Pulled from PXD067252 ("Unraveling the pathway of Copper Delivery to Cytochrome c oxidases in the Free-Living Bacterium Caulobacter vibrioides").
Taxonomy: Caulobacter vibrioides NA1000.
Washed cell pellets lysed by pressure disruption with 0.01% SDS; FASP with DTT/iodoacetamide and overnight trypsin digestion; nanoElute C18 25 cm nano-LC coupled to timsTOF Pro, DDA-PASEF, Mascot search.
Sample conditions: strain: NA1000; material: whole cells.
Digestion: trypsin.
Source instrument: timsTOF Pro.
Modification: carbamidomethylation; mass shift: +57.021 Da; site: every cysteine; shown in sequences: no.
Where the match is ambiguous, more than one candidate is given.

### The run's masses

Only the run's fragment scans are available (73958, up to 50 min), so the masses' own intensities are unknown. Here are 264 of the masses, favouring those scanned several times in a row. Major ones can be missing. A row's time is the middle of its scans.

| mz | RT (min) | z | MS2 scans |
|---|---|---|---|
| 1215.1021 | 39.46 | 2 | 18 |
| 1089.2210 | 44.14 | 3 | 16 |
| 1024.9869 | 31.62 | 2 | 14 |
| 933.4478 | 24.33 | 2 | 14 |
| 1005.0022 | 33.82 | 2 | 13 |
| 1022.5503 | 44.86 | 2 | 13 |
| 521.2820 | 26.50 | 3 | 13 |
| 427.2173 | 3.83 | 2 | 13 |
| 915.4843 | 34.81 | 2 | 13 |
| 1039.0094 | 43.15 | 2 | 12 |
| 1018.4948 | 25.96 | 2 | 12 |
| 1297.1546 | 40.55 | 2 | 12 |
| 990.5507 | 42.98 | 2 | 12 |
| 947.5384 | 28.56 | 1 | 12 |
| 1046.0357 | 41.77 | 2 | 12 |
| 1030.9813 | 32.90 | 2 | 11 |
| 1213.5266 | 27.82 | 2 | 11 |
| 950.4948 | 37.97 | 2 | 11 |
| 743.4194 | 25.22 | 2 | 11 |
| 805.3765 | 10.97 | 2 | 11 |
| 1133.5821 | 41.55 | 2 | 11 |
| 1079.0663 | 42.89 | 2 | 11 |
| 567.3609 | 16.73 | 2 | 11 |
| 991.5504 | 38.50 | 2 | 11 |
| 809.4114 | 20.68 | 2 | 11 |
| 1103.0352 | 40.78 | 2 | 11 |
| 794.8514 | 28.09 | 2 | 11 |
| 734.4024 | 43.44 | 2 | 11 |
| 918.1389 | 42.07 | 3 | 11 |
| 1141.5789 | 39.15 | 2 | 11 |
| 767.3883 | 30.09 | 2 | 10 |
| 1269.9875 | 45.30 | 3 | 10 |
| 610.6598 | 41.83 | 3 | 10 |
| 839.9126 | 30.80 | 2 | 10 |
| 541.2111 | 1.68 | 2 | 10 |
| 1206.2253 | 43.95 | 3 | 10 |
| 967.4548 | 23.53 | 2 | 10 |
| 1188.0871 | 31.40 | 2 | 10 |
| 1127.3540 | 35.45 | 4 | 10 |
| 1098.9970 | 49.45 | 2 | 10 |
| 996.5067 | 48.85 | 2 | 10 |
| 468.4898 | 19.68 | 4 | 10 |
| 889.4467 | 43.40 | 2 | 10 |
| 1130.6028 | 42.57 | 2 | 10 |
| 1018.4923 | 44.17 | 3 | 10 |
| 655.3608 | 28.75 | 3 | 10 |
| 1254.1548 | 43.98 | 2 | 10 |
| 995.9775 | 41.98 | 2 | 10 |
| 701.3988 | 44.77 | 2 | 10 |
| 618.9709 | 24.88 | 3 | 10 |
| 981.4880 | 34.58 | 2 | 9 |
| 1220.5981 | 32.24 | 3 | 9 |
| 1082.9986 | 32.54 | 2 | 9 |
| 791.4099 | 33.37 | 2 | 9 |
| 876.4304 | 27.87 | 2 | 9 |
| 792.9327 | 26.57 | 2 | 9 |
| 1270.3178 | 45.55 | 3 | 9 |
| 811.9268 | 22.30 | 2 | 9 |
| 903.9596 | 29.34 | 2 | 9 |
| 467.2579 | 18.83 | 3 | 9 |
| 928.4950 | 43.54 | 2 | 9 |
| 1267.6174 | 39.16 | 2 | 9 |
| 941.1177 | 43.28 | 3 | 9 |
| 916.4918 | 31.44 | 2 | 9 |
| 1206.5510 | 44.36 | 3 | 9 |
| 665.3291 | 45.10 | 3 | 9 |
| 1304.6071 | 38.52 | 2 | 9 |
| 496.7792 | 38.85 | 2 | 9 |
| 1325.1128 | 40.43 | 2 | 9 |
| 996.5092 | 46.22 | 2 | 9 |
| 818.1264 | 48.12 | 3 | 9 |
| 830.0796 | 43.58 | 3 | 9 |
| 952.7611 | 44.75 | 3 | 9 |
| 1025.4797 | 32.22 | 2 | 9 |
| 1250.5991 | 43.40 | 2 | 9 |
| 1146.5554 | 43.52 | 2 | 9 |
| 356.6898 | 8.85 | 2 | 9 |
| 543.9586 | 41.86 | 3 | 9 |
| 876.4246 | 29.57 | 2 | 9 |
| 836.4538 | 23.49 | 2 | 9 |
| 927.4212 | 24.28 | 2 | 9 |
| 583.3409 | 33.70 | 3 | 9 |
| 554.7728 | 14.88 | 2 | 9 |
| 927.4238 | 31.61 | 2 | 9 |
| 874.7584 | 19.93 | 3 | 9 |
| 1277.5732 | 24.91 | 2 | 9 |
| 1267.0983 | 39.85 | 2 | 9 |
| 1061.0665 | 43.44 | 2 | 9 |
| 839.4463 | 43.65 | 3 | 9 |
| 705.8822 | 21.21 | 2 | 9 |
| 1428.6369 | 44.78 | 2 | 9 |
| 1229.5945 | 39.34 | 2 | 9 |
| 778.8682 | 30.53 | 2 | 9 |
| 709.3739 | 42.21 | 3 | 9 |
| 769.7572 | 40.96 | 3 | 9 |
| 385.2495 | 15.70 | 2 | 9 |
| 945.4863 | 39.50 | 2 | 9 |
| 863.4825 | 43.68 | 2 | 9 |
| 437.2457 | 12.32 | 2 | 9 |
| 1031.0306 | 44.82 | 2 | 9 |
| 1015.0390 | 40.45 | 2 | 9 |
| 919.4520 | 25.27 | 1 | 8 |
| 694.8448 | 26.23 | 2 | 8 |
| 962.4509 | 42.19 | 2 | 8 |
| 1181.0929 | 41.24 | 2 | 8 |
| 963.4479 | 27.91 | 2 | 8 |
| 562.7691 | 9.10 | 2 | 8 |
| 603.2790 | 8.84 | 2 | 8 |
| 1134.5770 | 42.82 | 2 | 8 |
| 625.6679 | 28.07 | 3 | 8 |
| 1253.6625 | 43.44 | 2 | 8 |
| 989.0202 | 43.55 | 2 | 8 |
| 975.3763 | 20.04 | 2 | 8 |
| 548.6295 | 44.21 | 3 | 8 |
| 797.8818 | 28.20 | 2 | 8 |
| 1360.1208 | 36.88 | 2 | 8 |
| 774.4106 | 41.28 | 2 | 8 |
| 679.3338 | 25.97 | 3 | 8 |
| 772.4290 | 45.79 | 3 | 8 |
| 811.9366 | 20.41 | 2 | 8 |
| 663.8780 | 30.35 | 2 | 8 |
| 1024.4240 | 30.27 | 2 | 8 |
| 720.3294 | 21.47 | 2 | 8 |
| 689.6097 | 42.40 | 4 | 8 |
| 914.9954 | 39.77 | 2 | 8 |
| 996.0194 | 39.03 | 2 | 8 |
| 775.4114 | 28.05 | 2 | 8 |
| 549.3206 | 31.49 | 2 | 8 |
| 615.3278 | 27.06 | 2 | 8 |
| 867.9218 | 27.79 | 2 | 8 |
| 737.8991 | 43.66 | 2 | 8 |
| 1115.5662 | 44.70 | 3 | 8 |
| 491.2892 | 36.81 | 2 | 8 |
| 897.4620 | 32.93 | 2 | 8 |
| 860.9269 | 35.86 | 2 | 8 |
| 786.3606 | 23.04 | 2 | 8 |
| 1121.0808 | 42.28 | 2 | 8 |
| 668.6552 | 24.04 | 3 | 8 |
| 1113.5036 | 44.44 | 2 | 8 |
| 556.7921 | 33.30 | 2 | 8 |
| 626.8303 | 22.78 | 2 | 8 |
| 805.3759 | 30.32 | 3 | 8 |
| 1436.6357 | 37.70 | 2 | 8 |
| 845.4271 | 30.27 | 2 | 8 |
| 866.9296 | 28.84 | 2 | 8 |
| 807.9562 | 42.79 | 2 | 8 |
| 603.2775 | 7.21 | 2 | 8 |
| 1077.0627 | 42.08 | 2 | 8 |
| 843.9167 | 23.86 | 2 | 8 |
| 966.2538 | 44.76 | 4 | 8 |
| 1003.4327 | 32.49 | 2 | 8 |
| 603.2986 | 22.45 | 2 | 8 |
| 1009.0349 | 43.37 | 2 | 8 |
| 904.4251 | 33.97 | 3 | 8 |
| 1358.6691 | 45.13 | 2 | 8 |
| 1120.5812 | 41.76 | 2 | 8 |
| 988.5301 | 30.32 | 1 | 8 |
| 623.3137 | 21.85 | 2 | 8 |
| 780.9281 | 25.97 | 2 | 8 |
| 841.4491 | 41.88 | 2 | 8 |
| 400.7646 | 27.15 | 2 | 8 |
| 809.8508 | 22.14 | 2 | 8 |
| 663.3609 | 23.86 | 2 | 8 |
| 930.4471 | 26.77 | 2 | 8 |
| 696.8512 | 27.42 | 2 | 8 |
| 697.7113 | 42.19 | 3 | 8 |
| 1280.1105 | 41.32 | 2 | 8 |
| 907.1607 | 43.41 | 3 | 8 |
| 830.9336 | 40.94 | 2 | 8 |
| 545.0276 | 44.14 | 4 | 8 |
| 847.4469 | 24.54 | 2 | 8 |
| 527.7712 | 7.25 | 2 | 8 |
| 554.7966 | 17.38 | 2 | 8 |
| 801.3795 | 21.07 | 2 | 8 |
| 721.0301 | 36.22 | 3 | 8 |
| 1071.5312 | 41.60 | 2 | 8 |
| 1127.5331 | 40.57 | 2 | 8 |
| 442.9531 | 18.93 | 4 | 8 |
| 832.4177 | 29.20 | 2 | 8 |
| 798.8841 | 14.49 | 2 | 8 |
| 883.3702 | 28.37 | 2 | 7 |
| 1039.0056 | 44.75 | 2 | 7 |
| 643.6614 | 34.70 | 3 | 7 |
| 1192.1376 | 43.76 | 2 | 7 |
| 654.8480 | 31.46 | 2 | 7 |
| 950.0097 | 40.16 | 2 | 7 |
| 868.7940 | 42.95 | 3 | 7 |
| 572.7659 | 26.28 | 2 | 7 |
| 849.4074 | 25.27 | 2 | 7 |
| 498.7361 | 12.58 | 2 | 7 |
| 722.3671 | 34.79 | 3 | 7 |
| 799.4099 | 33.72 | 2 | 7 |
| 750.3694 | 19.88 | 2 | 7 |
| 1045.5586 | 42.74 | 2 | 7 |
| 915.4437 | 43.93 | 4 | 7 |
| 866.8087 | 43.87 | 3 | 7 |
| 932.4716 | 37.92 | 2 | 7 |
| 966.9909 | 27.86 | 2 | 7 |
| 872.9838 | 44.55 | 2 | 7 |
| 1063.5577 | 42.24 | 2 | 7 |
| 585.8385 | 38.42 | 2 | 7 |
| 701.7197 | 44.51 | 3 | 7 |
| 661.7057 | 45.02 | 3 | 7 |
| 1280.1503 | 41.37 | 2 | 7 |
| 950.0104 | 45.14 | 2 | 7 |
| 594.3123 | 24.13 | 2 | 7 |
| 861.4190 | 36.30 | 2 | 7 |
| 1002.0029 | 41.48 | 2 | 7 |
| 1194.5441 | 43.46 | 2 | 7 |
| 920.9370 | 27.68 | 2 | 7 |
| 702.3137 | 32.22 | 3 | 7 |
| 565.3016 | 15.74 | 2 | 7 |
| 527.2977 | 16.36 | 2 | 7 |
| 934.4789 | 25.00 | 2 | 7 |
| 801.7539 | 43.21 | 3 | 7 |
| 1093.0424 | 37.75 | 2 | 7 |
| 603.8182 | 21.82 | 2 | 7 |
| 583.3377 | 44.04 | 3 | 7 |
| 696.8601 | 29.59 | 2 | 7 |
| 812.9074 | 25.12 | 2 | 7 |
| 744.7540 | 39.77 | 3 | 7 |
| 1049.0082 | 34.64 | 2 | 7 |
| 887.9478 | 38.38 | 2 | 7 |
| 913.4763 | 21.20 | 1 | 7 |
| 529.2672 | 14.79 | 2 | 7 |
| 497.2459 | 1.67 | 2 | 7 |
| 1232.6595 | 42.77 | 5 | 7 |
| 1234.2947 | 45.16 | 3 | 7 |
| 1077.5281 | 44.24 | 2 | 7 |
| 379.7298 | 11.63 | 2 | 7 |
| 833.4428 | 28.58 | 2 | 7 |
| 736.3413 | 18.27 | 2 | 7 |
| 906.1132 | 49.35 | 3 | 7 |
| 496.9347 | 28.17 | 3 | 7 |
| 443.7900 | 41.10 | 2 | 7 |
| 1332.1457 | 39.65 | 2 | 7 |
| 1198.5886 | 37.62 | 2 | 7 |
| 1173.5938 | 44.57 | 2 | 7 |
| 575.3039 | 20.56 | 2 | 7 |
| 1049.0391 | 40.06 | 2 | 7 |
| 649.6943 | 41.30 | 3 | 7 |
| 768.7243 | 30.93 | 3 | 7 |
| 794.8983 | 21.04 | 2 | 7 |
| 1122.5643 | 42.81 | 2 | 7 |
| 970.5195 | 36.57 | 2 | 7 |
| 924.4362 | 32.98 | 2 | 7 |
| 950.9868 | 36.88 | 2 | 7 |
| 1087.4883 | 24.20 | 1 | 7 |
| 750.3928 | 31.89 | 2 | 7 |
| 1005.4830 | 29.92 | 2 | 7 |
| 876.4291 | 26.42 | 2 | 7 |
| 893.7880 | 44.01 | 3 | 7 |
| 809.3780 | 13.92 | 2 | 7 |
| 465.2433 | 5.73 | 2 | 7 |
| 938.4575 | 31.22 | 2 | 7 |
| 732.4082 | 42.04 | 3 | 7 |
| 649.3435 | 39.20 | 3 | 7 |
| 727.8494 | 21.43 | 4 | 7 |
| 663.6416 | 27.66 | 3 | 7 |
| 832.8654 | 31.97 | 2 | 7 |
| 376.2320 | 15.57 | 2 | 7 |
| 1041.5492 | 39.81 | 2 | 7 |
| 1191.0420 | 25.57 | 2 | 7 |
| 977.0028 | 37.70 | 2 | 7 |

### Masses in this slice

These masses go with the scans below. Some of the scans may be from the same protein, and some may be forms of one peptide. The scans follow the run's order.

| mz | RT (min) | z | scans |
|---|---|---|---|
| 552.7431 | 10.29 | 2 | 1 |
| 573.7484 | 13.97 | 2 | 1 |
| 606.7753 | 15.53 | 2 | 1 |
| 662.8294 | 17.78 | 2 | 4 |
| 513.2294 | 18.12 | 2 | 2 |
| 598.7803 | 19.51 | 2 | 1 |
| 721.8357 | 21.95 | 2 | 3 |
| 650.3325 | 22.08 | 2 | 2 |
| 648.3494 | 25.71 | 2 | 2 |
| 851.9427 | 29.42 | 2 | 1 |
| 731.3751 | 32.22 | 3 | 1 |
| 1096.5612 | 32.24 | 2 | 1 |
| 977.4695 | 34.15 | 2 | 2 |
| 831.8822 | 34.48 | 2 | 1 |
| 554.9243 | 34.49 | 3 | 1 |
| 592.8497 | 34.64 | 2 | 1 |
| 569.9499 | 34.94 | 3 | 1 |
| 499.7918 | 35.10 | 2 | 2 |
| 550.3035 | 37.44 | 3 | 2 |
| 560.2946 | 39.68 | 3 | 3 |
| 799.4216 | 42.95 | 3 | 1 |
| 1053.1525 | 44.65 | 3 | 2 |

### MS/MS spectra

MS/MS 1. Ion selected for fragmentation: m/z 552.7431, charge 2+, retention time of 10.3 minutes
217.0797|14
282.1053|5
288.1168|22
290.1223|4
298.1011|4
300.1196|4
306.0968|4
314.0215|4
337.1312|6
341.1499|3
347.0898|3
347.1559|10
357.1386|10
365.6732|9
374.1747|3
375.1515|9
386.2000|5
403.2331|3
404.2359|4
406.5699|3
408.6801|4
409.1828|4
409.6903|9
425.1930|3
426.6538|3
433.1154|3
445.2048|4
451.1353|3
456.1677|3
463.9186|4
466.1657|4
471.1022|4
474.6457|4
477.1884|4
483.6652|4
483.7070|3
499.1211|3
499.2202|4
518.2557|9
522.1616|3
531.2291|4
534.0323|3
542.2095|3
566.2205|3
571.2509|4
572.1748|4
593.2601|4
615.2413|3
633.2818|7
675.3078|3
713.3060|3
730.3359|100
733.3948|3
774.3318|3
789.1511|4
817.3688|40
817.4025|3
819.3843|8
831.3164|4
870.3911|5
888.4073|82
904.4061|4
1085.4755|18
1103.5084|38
Best candidate: SEASPDDQGAK
ID confidence: firm, 99%
From: Inner membrane-spanning protein YciB (yciB, A0A0H3CE37)
Fragment matches: {"b2": 217.0797, "b3": 288.1168, "SPD internal": 300.1196, "a4": 347.1559, "b4-H2O": 357.1386, "y7^2": 365.6732, "b4": 375.1515, "y4-NH3": 386.2000, "y4": 403.2331, "y8^2": 409.1828, "y5": 518.2557, "y6": 633.2818, "y7-NH3": 713.3060, "y7": 730.3359, "y8": 817.3688, "y9-H2O": 870.3911, "y9": 888.4073}

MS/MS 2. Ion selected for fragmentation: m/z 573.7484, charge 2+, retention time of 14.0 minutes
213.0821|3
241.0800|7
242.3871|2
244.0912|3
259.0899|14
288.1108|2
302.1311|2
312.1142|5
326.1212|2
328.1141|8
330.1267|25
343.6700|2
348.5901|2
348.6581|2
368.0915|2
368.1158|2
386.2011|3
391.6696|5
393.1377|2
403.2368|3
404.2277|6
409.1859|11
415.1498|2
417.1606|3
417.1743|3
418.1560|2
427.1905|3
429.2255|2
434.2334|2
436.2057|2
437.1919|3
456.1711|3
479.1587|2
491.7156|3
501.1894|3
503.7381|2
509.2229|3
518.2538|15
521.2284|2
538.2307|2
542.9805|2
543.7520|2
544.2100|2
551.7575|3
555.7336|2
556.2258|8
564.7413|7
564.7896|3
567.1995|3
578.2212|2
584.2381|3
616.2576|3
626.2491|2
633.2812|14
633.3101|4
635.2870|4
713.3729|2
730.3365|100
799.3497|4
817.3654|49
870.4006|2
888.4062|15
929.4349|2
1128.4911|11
Compared with scan 1, this peptide measures about 42.01 Da heavier. Recurring here: scan 1's y4, y5, y6, y7, y8, y8^2 and y9. Shifted by that mass: scan 1's b2 to 259.0899, b3 to 330.1267, b4 to 417.1606.
Best candidate: [Acetyl]-SEASPDDQGAK
ID confidence: firm, 99%
From: Inner membrane-spanning protein YciB (yciB, A0A0H3CE37)
Fragment matches: {"b2-H2O": 241.0800, "DQ internal": 244.0912, "b2": 259.0899, "a3": 302.1311, "b3-H2O": 312.1142, "PDD internal": 328.1141, "b3": 330.1267, "y4-NH3": 386.2011, "y4": 403.2368, "y8^2": 409.1859, "b4": 417.1606, "PDDQ internal": 456.1711, "y10^2": 509.2229, "y5": 518.2538, "prec-H2O^2": 564.7413, "y6-NH3": 616.2576, "y6": 633.2812, "y7": 730.3365, "y8-H2O": 799.3497, "y8": 817.3654, "y9-H2O": 870.4006, "y9": 888.4062}

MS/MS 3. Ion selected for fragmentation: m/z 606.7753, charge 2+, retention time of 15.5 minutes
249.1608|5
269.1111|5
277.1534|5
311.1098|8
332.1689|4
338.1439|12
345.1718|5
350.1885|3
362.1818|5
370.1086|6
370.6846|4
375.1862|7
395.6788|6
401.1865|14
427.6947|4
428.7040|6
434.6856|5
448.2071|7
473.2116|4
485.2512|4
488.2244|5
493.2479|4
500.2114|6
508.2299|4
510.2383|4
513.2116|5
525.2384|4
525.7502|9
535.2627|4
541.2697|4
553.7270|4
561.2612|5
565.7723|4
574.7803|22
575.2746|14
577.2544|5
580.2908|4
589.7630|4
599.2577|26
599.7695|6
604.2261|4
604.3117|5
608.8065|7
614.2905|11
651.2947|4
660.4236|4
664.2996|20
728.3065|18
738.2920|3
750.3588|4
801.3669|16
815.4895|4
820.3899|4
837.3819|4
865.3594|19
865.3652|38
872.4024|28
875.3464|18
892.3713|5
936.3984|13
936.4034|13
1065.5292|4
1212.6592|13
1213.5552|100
Best candidate: YLAHEYM[Oxidation]NR
ID confidence: firm, 99%
From: Methyltransferase (CCNA_01069, A0A0H3C8J9)
Fragment matches: {"a2": 249.1608, "b2": 277.1534, "b4": 485.2512, "y8-CH4SO^2": 493.2479, "y8^2": 525.2384, "y4-CH4SO": 535.2627, "y4": 599.2577, "b5": 614.2905, "y5-CH4SO": 664.2996, "y5": 728.3065, "y6": 865.3594, "y7-CH4SO": 872.4024, "y7": 936.3984}

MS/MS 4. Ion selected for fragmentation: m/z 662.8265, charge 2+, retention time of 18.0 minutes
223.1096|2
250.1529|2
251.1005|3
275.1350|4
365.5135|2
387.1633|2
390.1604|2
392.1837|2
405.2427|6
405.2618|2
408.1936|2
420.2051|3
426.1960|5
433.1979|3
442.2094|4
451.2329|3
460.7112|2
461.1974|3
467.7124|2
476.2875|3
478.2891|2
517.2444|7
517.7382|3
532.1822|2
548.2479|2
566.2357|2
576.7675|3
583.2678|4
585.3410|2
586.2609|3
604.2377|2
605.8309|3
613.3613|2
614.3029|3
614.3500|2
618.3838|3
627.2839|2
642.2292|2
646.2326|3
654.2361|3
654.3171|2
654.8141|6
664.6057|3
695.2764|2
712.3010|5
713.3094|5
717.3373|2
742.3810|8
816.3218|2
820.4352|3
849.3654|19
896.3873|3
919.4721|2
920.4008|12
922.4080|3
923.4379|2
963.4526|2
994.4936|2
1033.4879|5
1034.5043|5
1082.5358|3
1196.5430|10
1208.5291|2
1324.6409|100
Best candidate: KYLAHEYMNR
ID confidence: firm, 99%
From: Methyltransferase (CCNA_01069, A0A0H3C8J9)
Fragment matches: {"b2-NH3": 275.1350, "b3": 405.2427, "y3": 420.2051, "y7^2": 460.7112, "b4": 476.2875, "y8^2": 517.2444, "y4-NH3": 566.2357, "y4": 583.2678, "prec-NH3^2": 654.3171, "y5-NH3": 695.2764, "y5": 712.3010, "b6": 742.3810, "y6": 849.3654, "y7": 920.4008, "y8": 1033.4879, "y9": 1196.5430, "prec": 1324.6409}

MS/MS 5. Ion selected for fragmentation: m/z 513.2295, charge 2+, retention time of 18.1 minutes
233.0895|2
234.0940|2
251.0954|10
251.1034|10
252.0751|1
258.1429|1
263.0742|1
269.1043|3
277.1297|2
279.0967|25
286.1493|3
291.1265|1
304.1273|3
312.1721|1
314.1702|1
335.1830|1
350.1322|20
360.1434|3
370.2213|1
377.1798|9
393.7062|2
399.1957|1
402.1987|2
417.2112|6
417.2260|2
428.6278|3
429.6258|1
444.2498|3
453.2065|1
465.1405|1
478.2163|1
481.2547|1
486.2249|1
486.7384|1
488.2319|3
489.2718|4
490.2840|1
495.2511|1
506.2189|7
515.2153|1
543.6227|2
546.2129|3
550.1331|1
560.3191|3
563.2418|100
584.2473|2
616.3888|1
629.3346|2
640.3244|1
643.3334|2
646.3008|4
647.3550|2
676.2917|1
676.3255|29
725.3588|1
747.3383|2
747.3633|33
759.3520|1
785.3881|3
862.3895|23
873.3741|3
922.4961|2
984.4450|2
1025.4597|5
Best candidate: YDAIGESDR
ID confidence: firm, 99%
From: Methyltransferase (CCNA_02340, A0A0H3CA74)
Fragment matches: {"a2": 251.1034, "b2": 279.0967, "b3": 350.1322, "y3": 377.1798, "y4": 506.2189, "y5-NH3": 546.2129, "y5": 563.2418, "y6": 676.3255, "y7": 747.3633, "y8": 862.3895, "prec": 1025.4597}

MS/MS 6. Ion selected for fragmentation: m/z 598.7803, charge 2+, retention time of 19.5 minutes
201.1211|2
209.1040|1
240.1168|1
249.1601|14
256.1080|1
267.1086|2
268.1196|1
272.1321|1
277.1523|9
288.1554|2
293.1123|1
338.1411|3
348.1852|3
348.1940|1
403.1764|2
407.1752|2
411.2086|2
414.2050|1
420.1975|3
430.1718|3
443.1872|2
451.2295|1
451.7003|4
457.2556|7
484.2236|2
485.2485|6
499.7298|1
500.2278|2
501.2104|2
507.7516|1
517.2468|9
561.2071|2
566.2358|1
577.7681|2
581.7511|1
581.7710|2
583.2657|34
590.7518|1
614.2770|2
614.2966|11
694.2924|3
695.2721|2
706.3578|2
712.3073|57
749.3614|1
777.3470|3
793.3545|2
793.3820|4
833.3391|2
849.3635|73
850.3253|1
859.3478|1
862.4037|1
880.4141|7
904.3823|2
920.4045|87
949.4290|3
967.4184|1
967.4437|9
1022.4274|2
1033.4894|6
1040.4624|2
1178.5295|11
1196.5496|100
Compared with scan 3, this peptide measures about 15.99 Da lighter. Shared peaks include scan 3's b2, b4 and b5. Shifted by that mass, divided by the ion's charge: that scan's y4 to 583.2657, y5 to 712.3073, y6 to 849.3635, y7 to 920.4045, y8^2 to 517.2468.
Best candidate: YLAHEYMNR
ID confidence: firm, 99%
From: Methyltransferase (CCNA_01069, A0A0H3C8J9)
Fragment matches: {"AH internal": 209.1040, "a2": 249.1601, "HE internal": 267.1086, "y2-NH3": 272.1321, "b2": 277.1523, "EY internal": 293.1123, "b3": 348.1940, "y3-NH3": 403.1764, "y3": 420.1975, "HEY internal": 430.1718, "LAHE internal": 451.2295, "y7-H2O^2": 451.7003, "a4": 457.2556, "b4": 485.2485, "AHEY internal": 501.2104, "y8^2": 517.2468, "HEYM internal": 561.2071, "y4-NH3": 566.2358, "y4": 583.2657, "b5": 614.2966, "y5-H2O": 694.2924, "y5-NH3": 695.2721, "y5": 712.3073, "a6": 749.3614, "b6": 777.3470, "y6": 849.3635, "y7": 920.4045, "b8": 1022.4274, "y8": 1033.4894, "prec": 1196.5496}

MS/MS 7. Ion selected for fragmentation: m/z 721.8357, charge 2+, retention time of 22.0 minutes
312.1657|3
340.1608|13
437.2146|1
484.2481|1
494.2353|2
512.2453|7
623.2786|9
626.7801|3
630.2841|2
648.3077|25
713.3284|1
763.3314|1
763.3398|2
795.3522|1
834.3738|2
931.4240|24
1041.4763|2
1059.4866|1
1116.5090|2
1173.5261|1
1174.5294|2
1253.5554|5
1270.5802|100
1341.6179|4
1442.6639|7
Best candidate: TAPGGQPADPNFDR
ID confidence: firm, 99%
From: Methyltransferase (CCNA_02340, A0A0H3CA74)
Fragment matches: {"PGGQ internal": 340.1608, "y3": 437.2146, "a6": 484.2481, "b6-H2O": 494.2353, "b6": 512.2453, "y5": 648.3077, "prec-NH3^2": 713.3284, "y6": 763.3398, "y7": 834.3738, "y8": 931.4240, "y9-H2O": 1041.4763, "y9": 1059.4866, "y10": 1116.5090, "y11": 1173.5261, "y12-NH3": 1253.5554, "y12": 1270.5802, "y13": 1341.6179, "prec": 1442.6639}

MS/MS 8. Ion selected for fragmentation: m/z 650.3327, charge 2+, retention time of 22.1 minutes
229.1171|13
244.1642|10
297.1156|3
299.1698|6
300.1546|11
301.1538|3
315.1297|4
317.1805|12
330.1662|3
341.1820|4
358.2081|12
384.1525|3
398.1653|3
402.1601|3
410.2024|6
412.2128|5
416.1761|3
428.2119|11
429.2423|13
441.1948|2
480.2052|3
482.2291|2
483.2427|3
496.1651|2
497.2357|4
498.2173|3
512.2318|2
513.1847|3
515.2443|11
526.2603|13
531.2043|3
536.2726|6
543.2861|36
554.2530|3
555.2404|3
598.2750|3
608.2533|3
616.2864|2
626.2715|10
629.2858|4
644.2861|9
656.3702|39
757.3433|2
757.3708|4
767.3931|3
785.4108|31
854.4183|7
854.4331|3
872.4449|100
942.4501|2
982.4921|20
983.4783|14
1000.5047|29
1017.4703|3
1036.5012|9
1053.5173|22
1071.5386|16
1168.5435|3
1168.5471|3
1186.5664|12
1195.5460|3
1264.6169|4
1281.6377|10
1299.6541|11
Best candidate: LDAQSEINANPK
ID confidence: firm, 99%
From: Methyltransferase (CCNA_02340, A0A0H3CA74)
Fragment matches: {"b2": 229.1171, "y2": 244.1642, "INA internal": 299.1698, "b3": 300.1546, "DAQ internal": 315.1297, "SEI internal": 330.1662, "y3-NH3": 341.1820, "y3": 358.2081, "DAQS internal": 402.1601, "b4-H2O": 410.2024, "y4-NH3": 412.2128, "AQSE internal": 416.1761, "b4": 428.2119, "y4": 429.2423, "b5-H2O": 497.2357, "b5-NH3": 498.2173, "b5": 515.2443, "y5-NH3": 526.2603, "y10^2": 536.2726, "y5": 543.2861, "b6-H2O": 626.2715, "b6": 644.2861, "y6": 656.3702, "b7": 757.3708, "y7": 785.4108, "y8-H2O": 854.4331, "y8": 872.4449, "b9": 942.4501, "y9-H2O": 982.4921, "y9-NH3": 983.4783, "y9": 1000.5047, "y10": 1071.5386, "y11-H2O": 1168.5471, "y11": 1186.5664, "prec": 1299.6541}

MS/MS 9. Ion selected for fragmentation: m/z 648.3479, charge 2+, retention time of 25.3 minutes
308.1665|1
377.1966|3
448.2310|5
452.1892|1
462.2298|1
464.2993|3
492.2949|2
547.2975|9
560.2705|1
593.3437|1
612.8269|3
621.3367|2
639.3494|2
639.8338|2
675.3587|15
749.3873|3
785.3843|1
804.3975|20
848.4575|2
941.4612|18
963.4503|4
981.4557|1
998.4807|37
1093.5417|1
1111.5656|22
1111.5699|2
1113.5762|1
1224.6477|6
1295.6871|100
Best candidate: ALIGHEQVAAMR
ID confidence: firm, 99%
From: Methyltransferase (CCNA_01069, A0A0H3C8J9)
Fragment matches: {"y3": 377.1966, "y4": 448.2310, "GHEQ internal": 452.1892, "y8-H2O^2": 462.2298, "a5": 464.2993, "b5": 492.2949, "y5": 547.2975, "y11^2": 612.8269, "b6": 621.3367, "prec-H2O^2": 639.3494, "prec-NH3^2": 639.8338, "y6": 675.3587, "b7": 749.3873, "y7": 804.3975, "b8": 848.4575, "y8": 941.4612, "y9-NH3": 981.4557, "y9": 998.4807, "y10-H2O": 1093.5417, "y10": 1111.5656, "y11": 1224.6477, "prec": 1295.6871}

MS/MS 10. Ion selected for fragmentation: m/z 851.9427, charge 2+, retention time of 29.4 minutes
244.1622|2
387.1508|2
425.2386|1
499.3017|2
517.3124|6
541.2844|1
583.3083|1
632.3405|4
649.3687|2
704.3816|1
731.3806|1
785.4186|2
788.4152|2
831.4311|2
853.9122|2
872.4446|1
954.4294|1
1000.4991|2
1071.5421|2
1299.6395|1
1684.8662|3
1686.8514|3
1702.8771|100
Against scan 8, the neutral mass is about 403.22 Da heavier. The peaks in common include that scan's y2, y7, y8, y9 and y10. Shifted by that mass: scan 8's b2 to 632.3405 (b6 here), b4 to 831.4311 (b8 here).
Best candidate: AGFKLDAQSEINANPK
ID confidence: good, 90%
From: Methyltransferase (CCNA_02340, A0A0H3CA74)
Fragment matches: {"y2": 244.1622, "b5-H2O": 499.3017, "b5": 517.3124, "b6": 632.3405, "y7": 785.4186, "b8": 831.4311, "y8": 872.4446, "y9": 1000.4991, "y10": 1071.5421, "y12": 1299.6395, "prec": 1702.8771}

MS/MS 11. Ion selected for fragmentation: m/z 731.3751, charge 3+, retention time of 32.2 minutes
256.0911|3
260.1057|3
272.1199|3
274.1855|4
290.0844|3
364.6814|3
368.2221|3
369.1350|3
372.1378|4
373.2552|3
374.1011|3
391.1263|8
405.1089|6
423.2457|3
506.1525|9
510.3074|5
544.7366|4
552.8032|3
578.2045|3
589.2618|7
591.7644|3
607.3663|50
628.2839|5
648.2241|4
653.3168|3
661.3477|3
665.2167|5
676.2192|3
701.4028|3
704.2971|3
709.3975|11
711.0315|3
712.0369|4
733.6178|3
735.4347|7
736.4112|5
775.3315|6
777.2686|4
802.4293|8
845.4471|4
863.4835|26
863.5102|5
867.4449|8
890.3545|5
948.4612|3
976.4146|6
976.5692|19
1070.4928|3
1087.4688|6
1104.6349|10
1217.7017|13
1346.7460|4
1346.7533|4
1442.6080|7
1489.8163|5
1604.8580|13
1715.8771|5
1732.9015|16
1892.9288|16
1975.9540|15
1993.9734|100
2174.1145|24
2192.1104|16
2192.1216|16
Best candidate: VVTCEDAAELQLQQPHVVR
ID confidence: firm, 99%
From: Pilus assembly ATPase CpaF (cpaF, A0A0H3CDS2)
Fragment matches: {"y2": 274.1855, "y6^2": 368.2221, "y3": 373.2552, "TCE internal": 391.1263, "CED internal": 405.1089, "TCED internal": 506.1525, "y4": 510.3074, "b5": 589.2618, "y5": 607.3663, "b6": 704.2971, "y12^2": 709.3975, "y6": 735.4347, "y13-NH3^2": 736.4112, "b7": 775.3315, "y14^2": 802.4293, "y7": 863.4835, "y8": 976.5692, "b10-H2O": 1070.4928, "y9": 1104.6349, "y10": 1217.7017, "y11": 1346.7533, "y15-NH3": 1715.8771, "y15": 1732.9015, "y16": 1892.9288, "y17-H2O": 1975.9540, "y17": 1993.9734, "prec": 2192.1104}

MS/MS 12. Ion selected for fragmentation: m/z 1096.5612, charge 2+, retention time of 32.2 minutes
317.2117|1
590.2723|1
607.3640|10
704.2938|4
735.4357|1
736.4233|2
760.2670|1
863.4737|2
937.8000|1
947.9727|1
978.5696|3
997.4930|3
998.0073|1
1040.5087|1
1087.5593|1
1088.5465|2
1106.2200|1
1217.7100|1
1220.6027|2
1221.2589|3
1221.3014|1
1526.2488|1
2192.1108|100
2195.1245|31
The same neutral mass as scan 11, in a different charge state and at about the same time. Recurring here: scan 11's b6, y5, y6, y7 and y10.
Best candidate: VVTCEDAAELQLQQPHVVR
ID confidence: good, 90%
From: Pilus assembly ATPase CpaF (cpaF, A0A0H3CDS2)
Fragment matches: {"y5": 607.3640, "b6": 704.2938, "y6": 735.4357, "y7": 863.4737, "y17^2": 997.4930, "prec-H2O^2": 1087.5593, "y10": 1217.7100, "prec": 2192.1108}

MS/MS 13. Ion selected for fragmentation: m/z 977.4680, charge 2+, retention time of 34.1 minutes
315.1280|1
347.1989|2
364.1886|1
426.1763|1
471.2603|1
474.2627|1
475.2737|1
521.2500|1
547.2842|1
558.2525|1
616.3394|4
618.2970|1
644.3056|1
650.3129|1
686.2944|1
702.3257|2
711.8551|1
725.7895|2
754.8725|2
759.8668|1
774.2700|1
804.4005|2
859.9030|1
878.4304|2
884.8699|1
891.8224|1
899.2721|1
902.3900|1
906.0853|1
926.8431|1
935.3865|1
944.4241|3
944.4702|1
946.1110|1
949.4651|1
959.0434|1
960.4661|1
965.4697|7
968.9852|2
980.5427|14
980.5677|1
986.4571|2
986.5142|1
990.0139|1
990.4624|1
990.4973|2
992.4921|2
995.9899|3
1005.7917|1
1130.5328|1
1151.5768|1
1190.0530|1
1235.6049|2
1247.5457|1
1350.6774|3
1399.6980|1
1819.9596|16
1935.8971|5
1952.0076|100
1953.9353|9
Best candidate: QAQDLYAQASFDPATATR
ID confidence: good, 90%
From: LysR-family transcriptional regulator (CCNA_02227, A0A0H3CBI5)
Fragment matches: {"y3": 347.1989, "y6": 616.3394, "y12^2": 618.2970, "y8": 878.4304, "y9": 965.4697, "y12": 1235.6049}

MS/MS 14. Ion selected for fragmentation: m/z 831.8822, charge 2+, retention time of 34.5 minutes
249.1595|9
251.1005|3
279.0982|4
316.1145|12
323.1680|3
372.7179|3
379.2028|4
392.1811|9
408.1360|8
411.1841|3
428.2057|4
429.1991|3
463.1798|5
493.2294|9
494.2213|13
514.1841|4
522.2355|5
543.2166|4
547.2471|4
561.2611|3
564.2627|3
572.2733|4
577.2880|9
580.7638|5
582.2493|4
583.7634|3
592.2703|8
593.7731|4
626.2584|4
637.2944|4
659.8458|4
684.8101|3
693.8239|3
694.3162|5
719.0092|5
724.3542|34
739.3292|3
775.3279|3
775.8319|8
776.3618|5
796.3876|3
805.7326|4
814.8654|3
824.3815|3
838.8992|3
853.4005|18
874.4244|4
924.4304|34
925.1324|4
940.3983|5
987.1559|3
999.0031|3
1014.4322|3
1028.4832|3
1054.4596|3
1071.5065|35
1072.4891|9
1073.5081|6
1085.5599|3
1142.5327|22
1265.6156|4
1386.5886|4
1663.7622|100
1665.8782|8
Best candidate: LYDEAFAEFCNRK
ID confidence: firm, 99%
From: Methyltransferase (CCNA_01069, A0A0H3C8J9)
Fragment matches: {"a2": 249.1595, "DEA internal": 316.1145, "b3": 392.1811, "DEAF internal": 463.1798, "a5": 564.2627, "y4": 577.2880, "b5": 592.2703, "y11-H2O^2": 684.8101, "y5": 724.3542, "b6": 739.3292, "y12^2": 775.3279, "y6": 853.4005, "y7": 924.4304, "y8-NH3": 1054.4596, "y8": 1071.5065, "y9": 1142.5327, "y11": 1386.5886}

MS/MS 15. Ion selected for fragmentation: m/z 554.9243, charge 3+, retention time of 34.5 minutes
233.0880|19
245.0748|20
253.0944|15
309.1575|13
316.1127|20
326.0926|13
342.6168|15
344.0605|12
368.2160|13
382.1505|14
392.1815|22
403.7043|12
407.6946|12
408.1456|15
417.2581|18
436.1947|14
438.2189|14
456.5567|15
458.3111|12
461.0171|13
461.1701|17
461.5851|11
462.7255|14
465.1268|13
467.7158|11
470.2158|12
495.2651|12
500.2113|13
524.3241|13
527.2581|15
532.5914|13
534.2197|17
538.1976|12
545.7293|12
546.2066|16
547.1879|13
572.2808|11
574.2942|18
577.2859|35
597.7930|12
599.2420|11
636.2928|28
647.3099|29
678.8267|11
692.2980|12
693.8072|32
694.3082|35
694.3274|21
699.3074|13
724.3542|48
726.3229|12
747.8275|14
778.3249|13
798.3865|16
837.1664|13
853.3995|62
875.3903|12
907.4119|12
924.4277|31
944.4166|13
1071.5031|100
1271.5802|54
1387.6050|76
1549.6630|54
Same neutral mass as scan 14, in a different charge state and at about the same time. Recurring here: that scan's b3, y4, y5, y6, y7 and y8.
Best candidate: LYDEAFAEFCNRK
ID confidence: firm, 99%
From: Methyltransferase (CCNA_01069, A0A0H3C8J9)
Fragment matches: {"DE internal": 245.0748, "DEA internal": 316.1127, "b3": 392.1815, "y3": 417.2581, "y7^2": 462.7255, "y4": 577.2859, "y10^2": 636.2928, "y11^2": 693.8072, "y11^2 iso1": 694.3082, "y5": 724.3542, "y6": 853.3995, "y7-NH3": 907.4119, "y7": 924.4277, "y8": 1071.5031, "y10": 1271.5802, "y12": 1549.6630}

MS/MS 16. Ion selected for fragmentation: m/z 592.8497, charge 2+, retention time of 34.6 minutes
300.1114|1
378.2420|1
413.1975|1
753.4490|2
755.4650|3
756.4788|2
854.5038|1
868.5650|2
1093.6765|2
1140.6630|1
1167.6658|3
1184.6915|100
Best candidate: CRLPLLTVGR
ID confidence: good, 90%
From: Methyltransferase (CCNA_01069, A0A0H3C8J9)
Fragment matches: {"b2-NH3": 300.1114, "y7^2": 378.2420, "b3-NH3": 413.1975, "b6": 753.4490, "y7": 755.4650, "b7": 854.5038, "y8": 868.5650, "prec": 1184.6915}

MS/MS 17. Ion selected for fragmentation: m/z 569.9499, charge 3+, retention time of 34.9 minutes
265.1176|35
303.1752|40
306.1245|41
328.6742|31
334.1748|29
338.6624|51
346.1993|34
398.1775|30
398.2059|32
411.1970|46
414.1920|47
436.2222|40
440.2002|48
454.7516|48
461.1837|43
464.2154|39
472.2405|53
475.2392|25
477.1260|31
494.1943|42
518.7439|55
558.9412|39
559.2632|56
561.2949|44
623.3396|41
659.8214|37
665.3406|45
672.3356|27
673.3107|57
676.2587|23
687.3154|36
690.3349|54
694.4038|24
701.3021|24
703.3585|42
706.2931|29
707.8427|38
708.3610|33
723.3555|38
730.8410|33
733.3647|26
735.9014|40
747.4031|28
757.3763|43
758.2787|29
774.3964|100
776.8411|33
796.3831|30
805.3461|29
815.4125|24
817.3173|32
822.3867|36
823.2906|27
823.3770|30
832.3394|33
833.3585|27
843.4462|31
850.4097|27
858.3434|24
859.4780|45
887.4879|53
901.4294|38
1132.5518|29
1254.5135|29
Best candidate: FRDNLQLMNICQR
ID confidence: good, 90%
From: Pilus assembly ATPase CpaF (cpaF, A0A0H3CDS2)
Fragment matches: {"y2": 303.1752, "y6^2": 411.1970, "y4-NH3": 559.2632, "y5-NH3": 673.3107, "y5": 690.3349, "b6-NH3": 757.3763, "b6": 774.3964, "a7": 859.4780, "b7": 887.4879, "b9": 1132.5518}

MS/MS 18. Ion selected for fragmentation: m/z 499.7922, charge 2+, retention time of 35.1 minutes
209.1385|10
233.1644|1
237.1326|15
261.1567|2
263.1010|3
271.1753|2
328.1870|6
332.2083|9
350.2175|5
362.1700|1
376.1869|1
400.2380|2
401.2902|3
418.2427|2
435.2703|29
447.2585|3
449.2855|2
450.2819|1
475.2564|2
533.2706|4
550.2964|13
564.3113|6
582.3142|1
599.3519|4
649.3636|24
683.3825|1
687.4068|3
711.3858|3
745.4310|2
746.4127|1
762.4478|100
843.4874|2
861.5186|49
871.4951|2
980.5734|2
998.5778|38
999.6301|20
Best candidate: HVLVDFIR
ID confidence: firm, 99%
From: Methyltransferase (CCNA_01069, A0A0H3C8J9)
Fragment matches: {"a2": 209.1385, "FI-CO internal": 233.1644, "b2": 237.1326, "FI internal": 261.1567, "DF internal": 263.1010, "y2-NH3": 271.1753, "LVD internal": 328.1870, "b3-H2O": 332.2083, "b3": 350.2175, "VDF internal": 362.1700, "DFI internal": 376.1869, "y3-NH3": 418.2427, "y3": 435.2703, "b4": 449.2855, "LVDF internal": 475.2564, "y4-NH3": 533.2706, "y4": 550.2964, "b5": 564.3113, "y5": 649.3636, "a6": 683.3825, "b6": 711.3858, "y6": 762.4478, "y7": 861.5186, "prec": 998.5778}

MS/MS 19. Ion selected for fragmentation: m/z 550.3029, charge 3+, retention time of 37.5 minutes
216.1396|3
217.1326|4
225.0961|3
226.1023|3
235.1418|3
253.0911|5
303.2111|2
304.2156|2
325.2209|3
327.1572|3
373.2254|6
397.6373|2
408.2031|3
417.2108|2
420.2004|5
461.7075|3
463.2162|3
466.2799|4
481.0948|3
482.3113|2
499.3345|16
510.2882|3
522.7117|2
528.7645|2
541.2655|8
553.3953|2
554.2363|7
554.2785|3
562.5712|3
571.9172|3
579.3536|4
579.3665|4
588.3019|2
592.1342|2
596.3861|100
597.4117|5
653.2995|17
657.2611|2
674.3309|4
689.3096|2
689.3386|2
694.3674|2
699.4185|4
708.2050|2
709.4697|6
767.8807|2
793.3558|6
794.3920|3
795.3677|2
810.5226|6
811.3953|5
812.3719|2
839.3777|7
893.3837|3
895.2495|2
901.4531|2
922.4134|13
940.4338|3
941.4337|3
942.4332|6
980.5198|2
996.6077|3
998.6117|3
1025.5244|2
Best candidate: DHPFGVWTLPPVKR
ID confidence: firm, 99%
From: Methyltransferase (CCNA_02340, A0A0H3CA74)
Fragment matches: {"a2": 225.0961, "b2": 253.0911, "y2": 303.2111, "PVK internal": 325.2209, "b6^2": 327.1572, "b7^2": 420.2004, "b8-H2O^2": 461.7075, "y4-NH3": 482.3113, "y4": 499.3345, "b5": 554.2363, "y5-NH3": 579.3665, "y5": 596.3861, "b6": 653.2995, "y6": 709.4697, "y7": 810.5226, "b7": 839.3777, "b8-H2O": 922.4134, "b8": 940.4338, "b8 iso1": 941.4337, "y8": 996.6077}

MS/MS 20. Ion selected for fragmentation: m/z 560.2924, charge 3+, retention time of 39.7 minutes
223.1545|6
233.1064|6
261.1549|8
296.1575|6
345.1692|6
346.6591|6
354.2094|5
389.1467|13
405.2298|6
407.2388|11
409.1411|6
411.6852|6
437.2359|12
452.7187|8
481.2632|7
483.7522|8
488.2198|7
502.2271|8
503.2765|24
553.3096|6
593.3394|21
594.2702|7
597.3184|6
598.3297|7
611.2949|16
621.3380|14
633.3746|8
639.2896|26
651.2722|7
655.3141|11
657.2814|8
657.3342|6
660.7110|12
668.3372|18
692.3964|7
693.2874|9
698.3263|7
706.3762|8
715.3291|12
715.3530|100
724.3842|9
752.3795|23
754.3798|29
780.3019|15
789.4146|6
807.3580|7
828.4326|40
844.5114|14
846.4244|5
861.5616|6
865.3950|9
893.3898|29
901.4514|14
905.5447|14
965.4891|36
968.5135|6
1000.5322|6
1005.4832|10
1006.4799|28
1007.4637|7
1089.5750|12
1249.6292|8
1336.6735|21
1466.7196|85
Best candidate: VIMGEALHLPDAAWR
ID confidence: good, 90%
From: Inner membrane-spanning protein YciB (yciB, A0A0H3CE37)
Fragment matches: {"MGEA internal": 389.1467, "y4": 503.2765, "y12^2": 668.3372, "y6-NH3": 698.3263, "y6": 715.3530, "y7": 828.4326, "y8": 965.4891, "y13": 1466.7196}

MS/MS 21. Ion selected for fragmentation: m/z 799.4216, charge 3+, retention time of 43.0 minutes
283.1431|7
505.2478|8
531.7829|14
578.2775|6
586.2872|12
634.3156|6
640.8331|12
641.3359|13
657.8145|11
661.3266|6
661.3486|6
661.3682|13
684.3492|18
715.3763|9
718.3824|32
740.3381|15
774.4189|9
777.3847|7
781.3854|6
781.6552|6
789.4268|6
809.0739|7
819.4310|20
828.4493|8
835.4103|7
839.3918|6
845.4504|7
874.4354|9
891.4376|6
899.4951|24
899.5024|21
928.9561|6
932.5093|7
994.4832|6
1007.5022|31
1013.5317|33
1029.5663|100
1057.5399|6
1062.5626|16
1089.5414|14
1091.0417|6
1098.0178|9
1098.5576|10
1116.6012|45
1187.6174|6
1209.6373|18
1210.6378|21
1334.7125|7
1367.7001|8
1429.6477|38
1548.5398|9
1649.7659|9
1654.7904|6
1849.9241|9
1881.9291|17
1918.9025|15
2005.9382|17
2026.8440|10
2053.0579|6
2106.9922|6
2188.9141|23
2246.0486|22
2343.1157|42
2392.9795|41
Best candidate: RSLSVGDIAYFASPITGGGITASR
ID confidence: firm, 99%
From: Methyltransferase (CCNA_01069, A0A0H3C8J9)
Fragment matches: {"b10^2": 531.7829, "b12^2": 640.8331, "b12^2 iso1": 641.3359, "y7": 661.3682, "b13^2": 684.3492, "b7": 715.3763, "y8": 718.3824, "b15^2": 789.4268, "y9": 819.4310, "b8": 828.4493, "b9": 899.4951, "y10": 932.5093, "y11": 1029.5663, "b10": 1062.5626, "y12": 1116.6012, "y13": 1187.6174, "b11": 1209.6373, "b11 iso1": 1210.6378, "y14": 1334.7125, "b13": 1367.7001, "b19": 1849.9241}

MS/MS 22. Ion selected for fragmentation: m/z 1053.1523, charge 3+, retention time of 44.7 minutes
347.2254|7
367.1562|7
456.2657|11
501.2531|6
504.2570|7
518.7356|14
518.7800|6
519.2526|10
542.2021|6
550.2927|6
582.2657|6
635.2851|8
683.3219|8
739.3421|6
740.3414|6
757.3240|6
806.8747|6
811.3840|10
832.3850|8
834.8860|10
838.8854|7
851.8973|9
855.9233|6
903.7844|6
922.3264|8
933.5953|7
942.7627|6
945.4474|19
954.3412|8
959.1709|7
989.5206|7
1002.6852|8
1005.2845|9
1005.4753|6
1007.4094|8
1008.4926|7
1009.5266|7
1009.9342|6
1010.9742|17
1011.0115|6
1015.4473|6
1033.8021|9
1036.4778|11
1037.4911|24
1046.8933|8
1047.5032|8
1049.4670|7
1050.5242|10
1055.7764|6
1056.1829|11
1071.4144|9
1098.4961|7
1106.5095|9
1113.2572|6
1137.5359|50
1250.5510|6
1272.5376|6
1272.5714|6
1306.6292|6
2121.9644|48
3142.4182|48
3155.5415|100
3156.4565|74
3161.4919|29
Best candidate: VGFACSAHVLDNLYDLNMTPQQTEFMR
ID confidence: tentative, 60%
Close rivals: none of these (tentative, 40%)
From: Methyltransferase (CCNA_01069, A0A0H3C8J9), if the peptide is right
Fragment matches: {"y4": 582.2657, "y5": 683.3219, "y12-H2O^2": 739.3421, "y6": 811.3840, "b17^2": 945.4474, "b18^2": 1010.9742, "y8": 1036.4778, "y17-H2O^2": 1049.4670, "y18-NH3^2": 1106.5095, "y9": 1137.5359, "y10-H2O": 1250.5510, "b19": 2121.9644}

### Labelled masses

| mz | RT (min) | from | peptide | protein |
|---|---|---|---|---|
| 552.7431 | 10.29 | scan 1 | SEASPDDQGAK | yciB |
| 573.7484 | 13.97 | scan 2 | [Acetyl]-SEASPDDQGAK | yciB |
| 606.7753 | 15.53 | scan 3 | YLAHEYM[Oxidation]NR | Methyltransferase (A0A0H3C8J9) |
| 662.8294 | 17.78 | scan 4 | KYLAHEYMNR | Methyltransferase (A0A0H3C8J9) |
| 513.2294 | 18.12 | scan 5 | YDAIGESDR | Methyltransferase (A0A0H3CA74) |
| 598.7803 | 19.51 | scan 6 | YLAHEYMNR | Methyltransferase (A0A0H3C8J9) |
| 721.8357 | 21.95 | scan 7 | TAPGGQPADPNFDR | Methyltransferase (A0A0H3CA74) |
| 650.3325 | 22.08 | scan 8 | LDAQSEINANPK | Methyltransferase (A0A0H3CA74) |
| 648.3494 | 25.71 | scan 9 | ALIGHEQVAAMR | Methyltransferase (A0A0H3C8J9) |
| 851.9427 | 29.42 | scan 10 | AGFKLDAQSEINANPK | Methyltransferase (A0A0H3CA74) |
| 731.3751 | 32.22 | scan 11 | VVTCEDAAELQLQQPHVVR | cpaF |
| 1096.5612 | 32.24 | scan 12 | VVTCEDAAELQLQQPHVVR | cpaF |
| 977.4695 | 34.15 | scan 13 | QAQDLYAQASFDPATATR | LysR-family transcriptional regulator (A0A0H3CBI5) |
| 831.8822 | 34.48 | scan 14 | LYDEAFAEFCNRK | Methyltransferase (A0A0H3C8J9) |
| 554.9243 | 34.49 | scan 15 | LYDEAFAEFCNRK | Methyltransferase (A0A0H3C8J9) |
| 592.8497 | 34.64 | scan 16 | CRLPLLTVGR | Methyltransferase (A0A0H3C8J9) |
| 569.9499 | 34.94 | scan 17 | FRDNLQLMNICQR | cpaF |
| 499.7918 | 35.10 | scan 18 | HVLVDFIR | Methyltransferase (A0A0H3C8J9) |
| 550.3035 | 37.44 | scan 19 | DHPFGVWTLPPVKR | Methyltransferase (A0A0H3CA74) |
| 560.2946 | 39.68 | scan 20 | VIMGEALHLPDAAWR | yciB |
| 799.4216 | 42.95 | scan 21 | RSLSVGDIAYFASPITGGGITASR | Methyltransferase (A0A0H3C8J9) |
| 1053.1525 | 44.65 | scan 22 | VGFACSAHVLDNLYDLNMTPQQTEFMR (uncertain) | Methyltransferase (A0A0H3C8J9), if the peptide is right |

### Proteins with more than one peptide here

- Scans 1, 2 and 20: 2 peptides of Inner membrane-spanning protein YciB (yciB, A0A0H3CE37). These scans cover residues 2-12 and 121-135 of its 206 residues.
- Scans 3, 4, 6, 9, 14, 15, 16, 18 and 21: 7 peptides of Methyltransferase (CCNA_01069, A0A0H3C8J9). These scans cover residues 28-37, 94-106, 129-136, 220-229, 305-316 and 418-441 of its 511 residues. Scan 22 may belong here too.
- Scans 5, 7, 8, 10 and 19: 5 peptides of Methyltransferase (CCNA_02340, A0A0H3CA74). These scans cover residues 214-229, 233-260 and 263-271 of its 280 residues.
- Scans 11, 12 and 17: 2 peptides of Pilus assembly ATPase CpaF (cpaF, A0A0H3CDS2). These scans cover residues 186-198 and 304-322 of its 501 residues.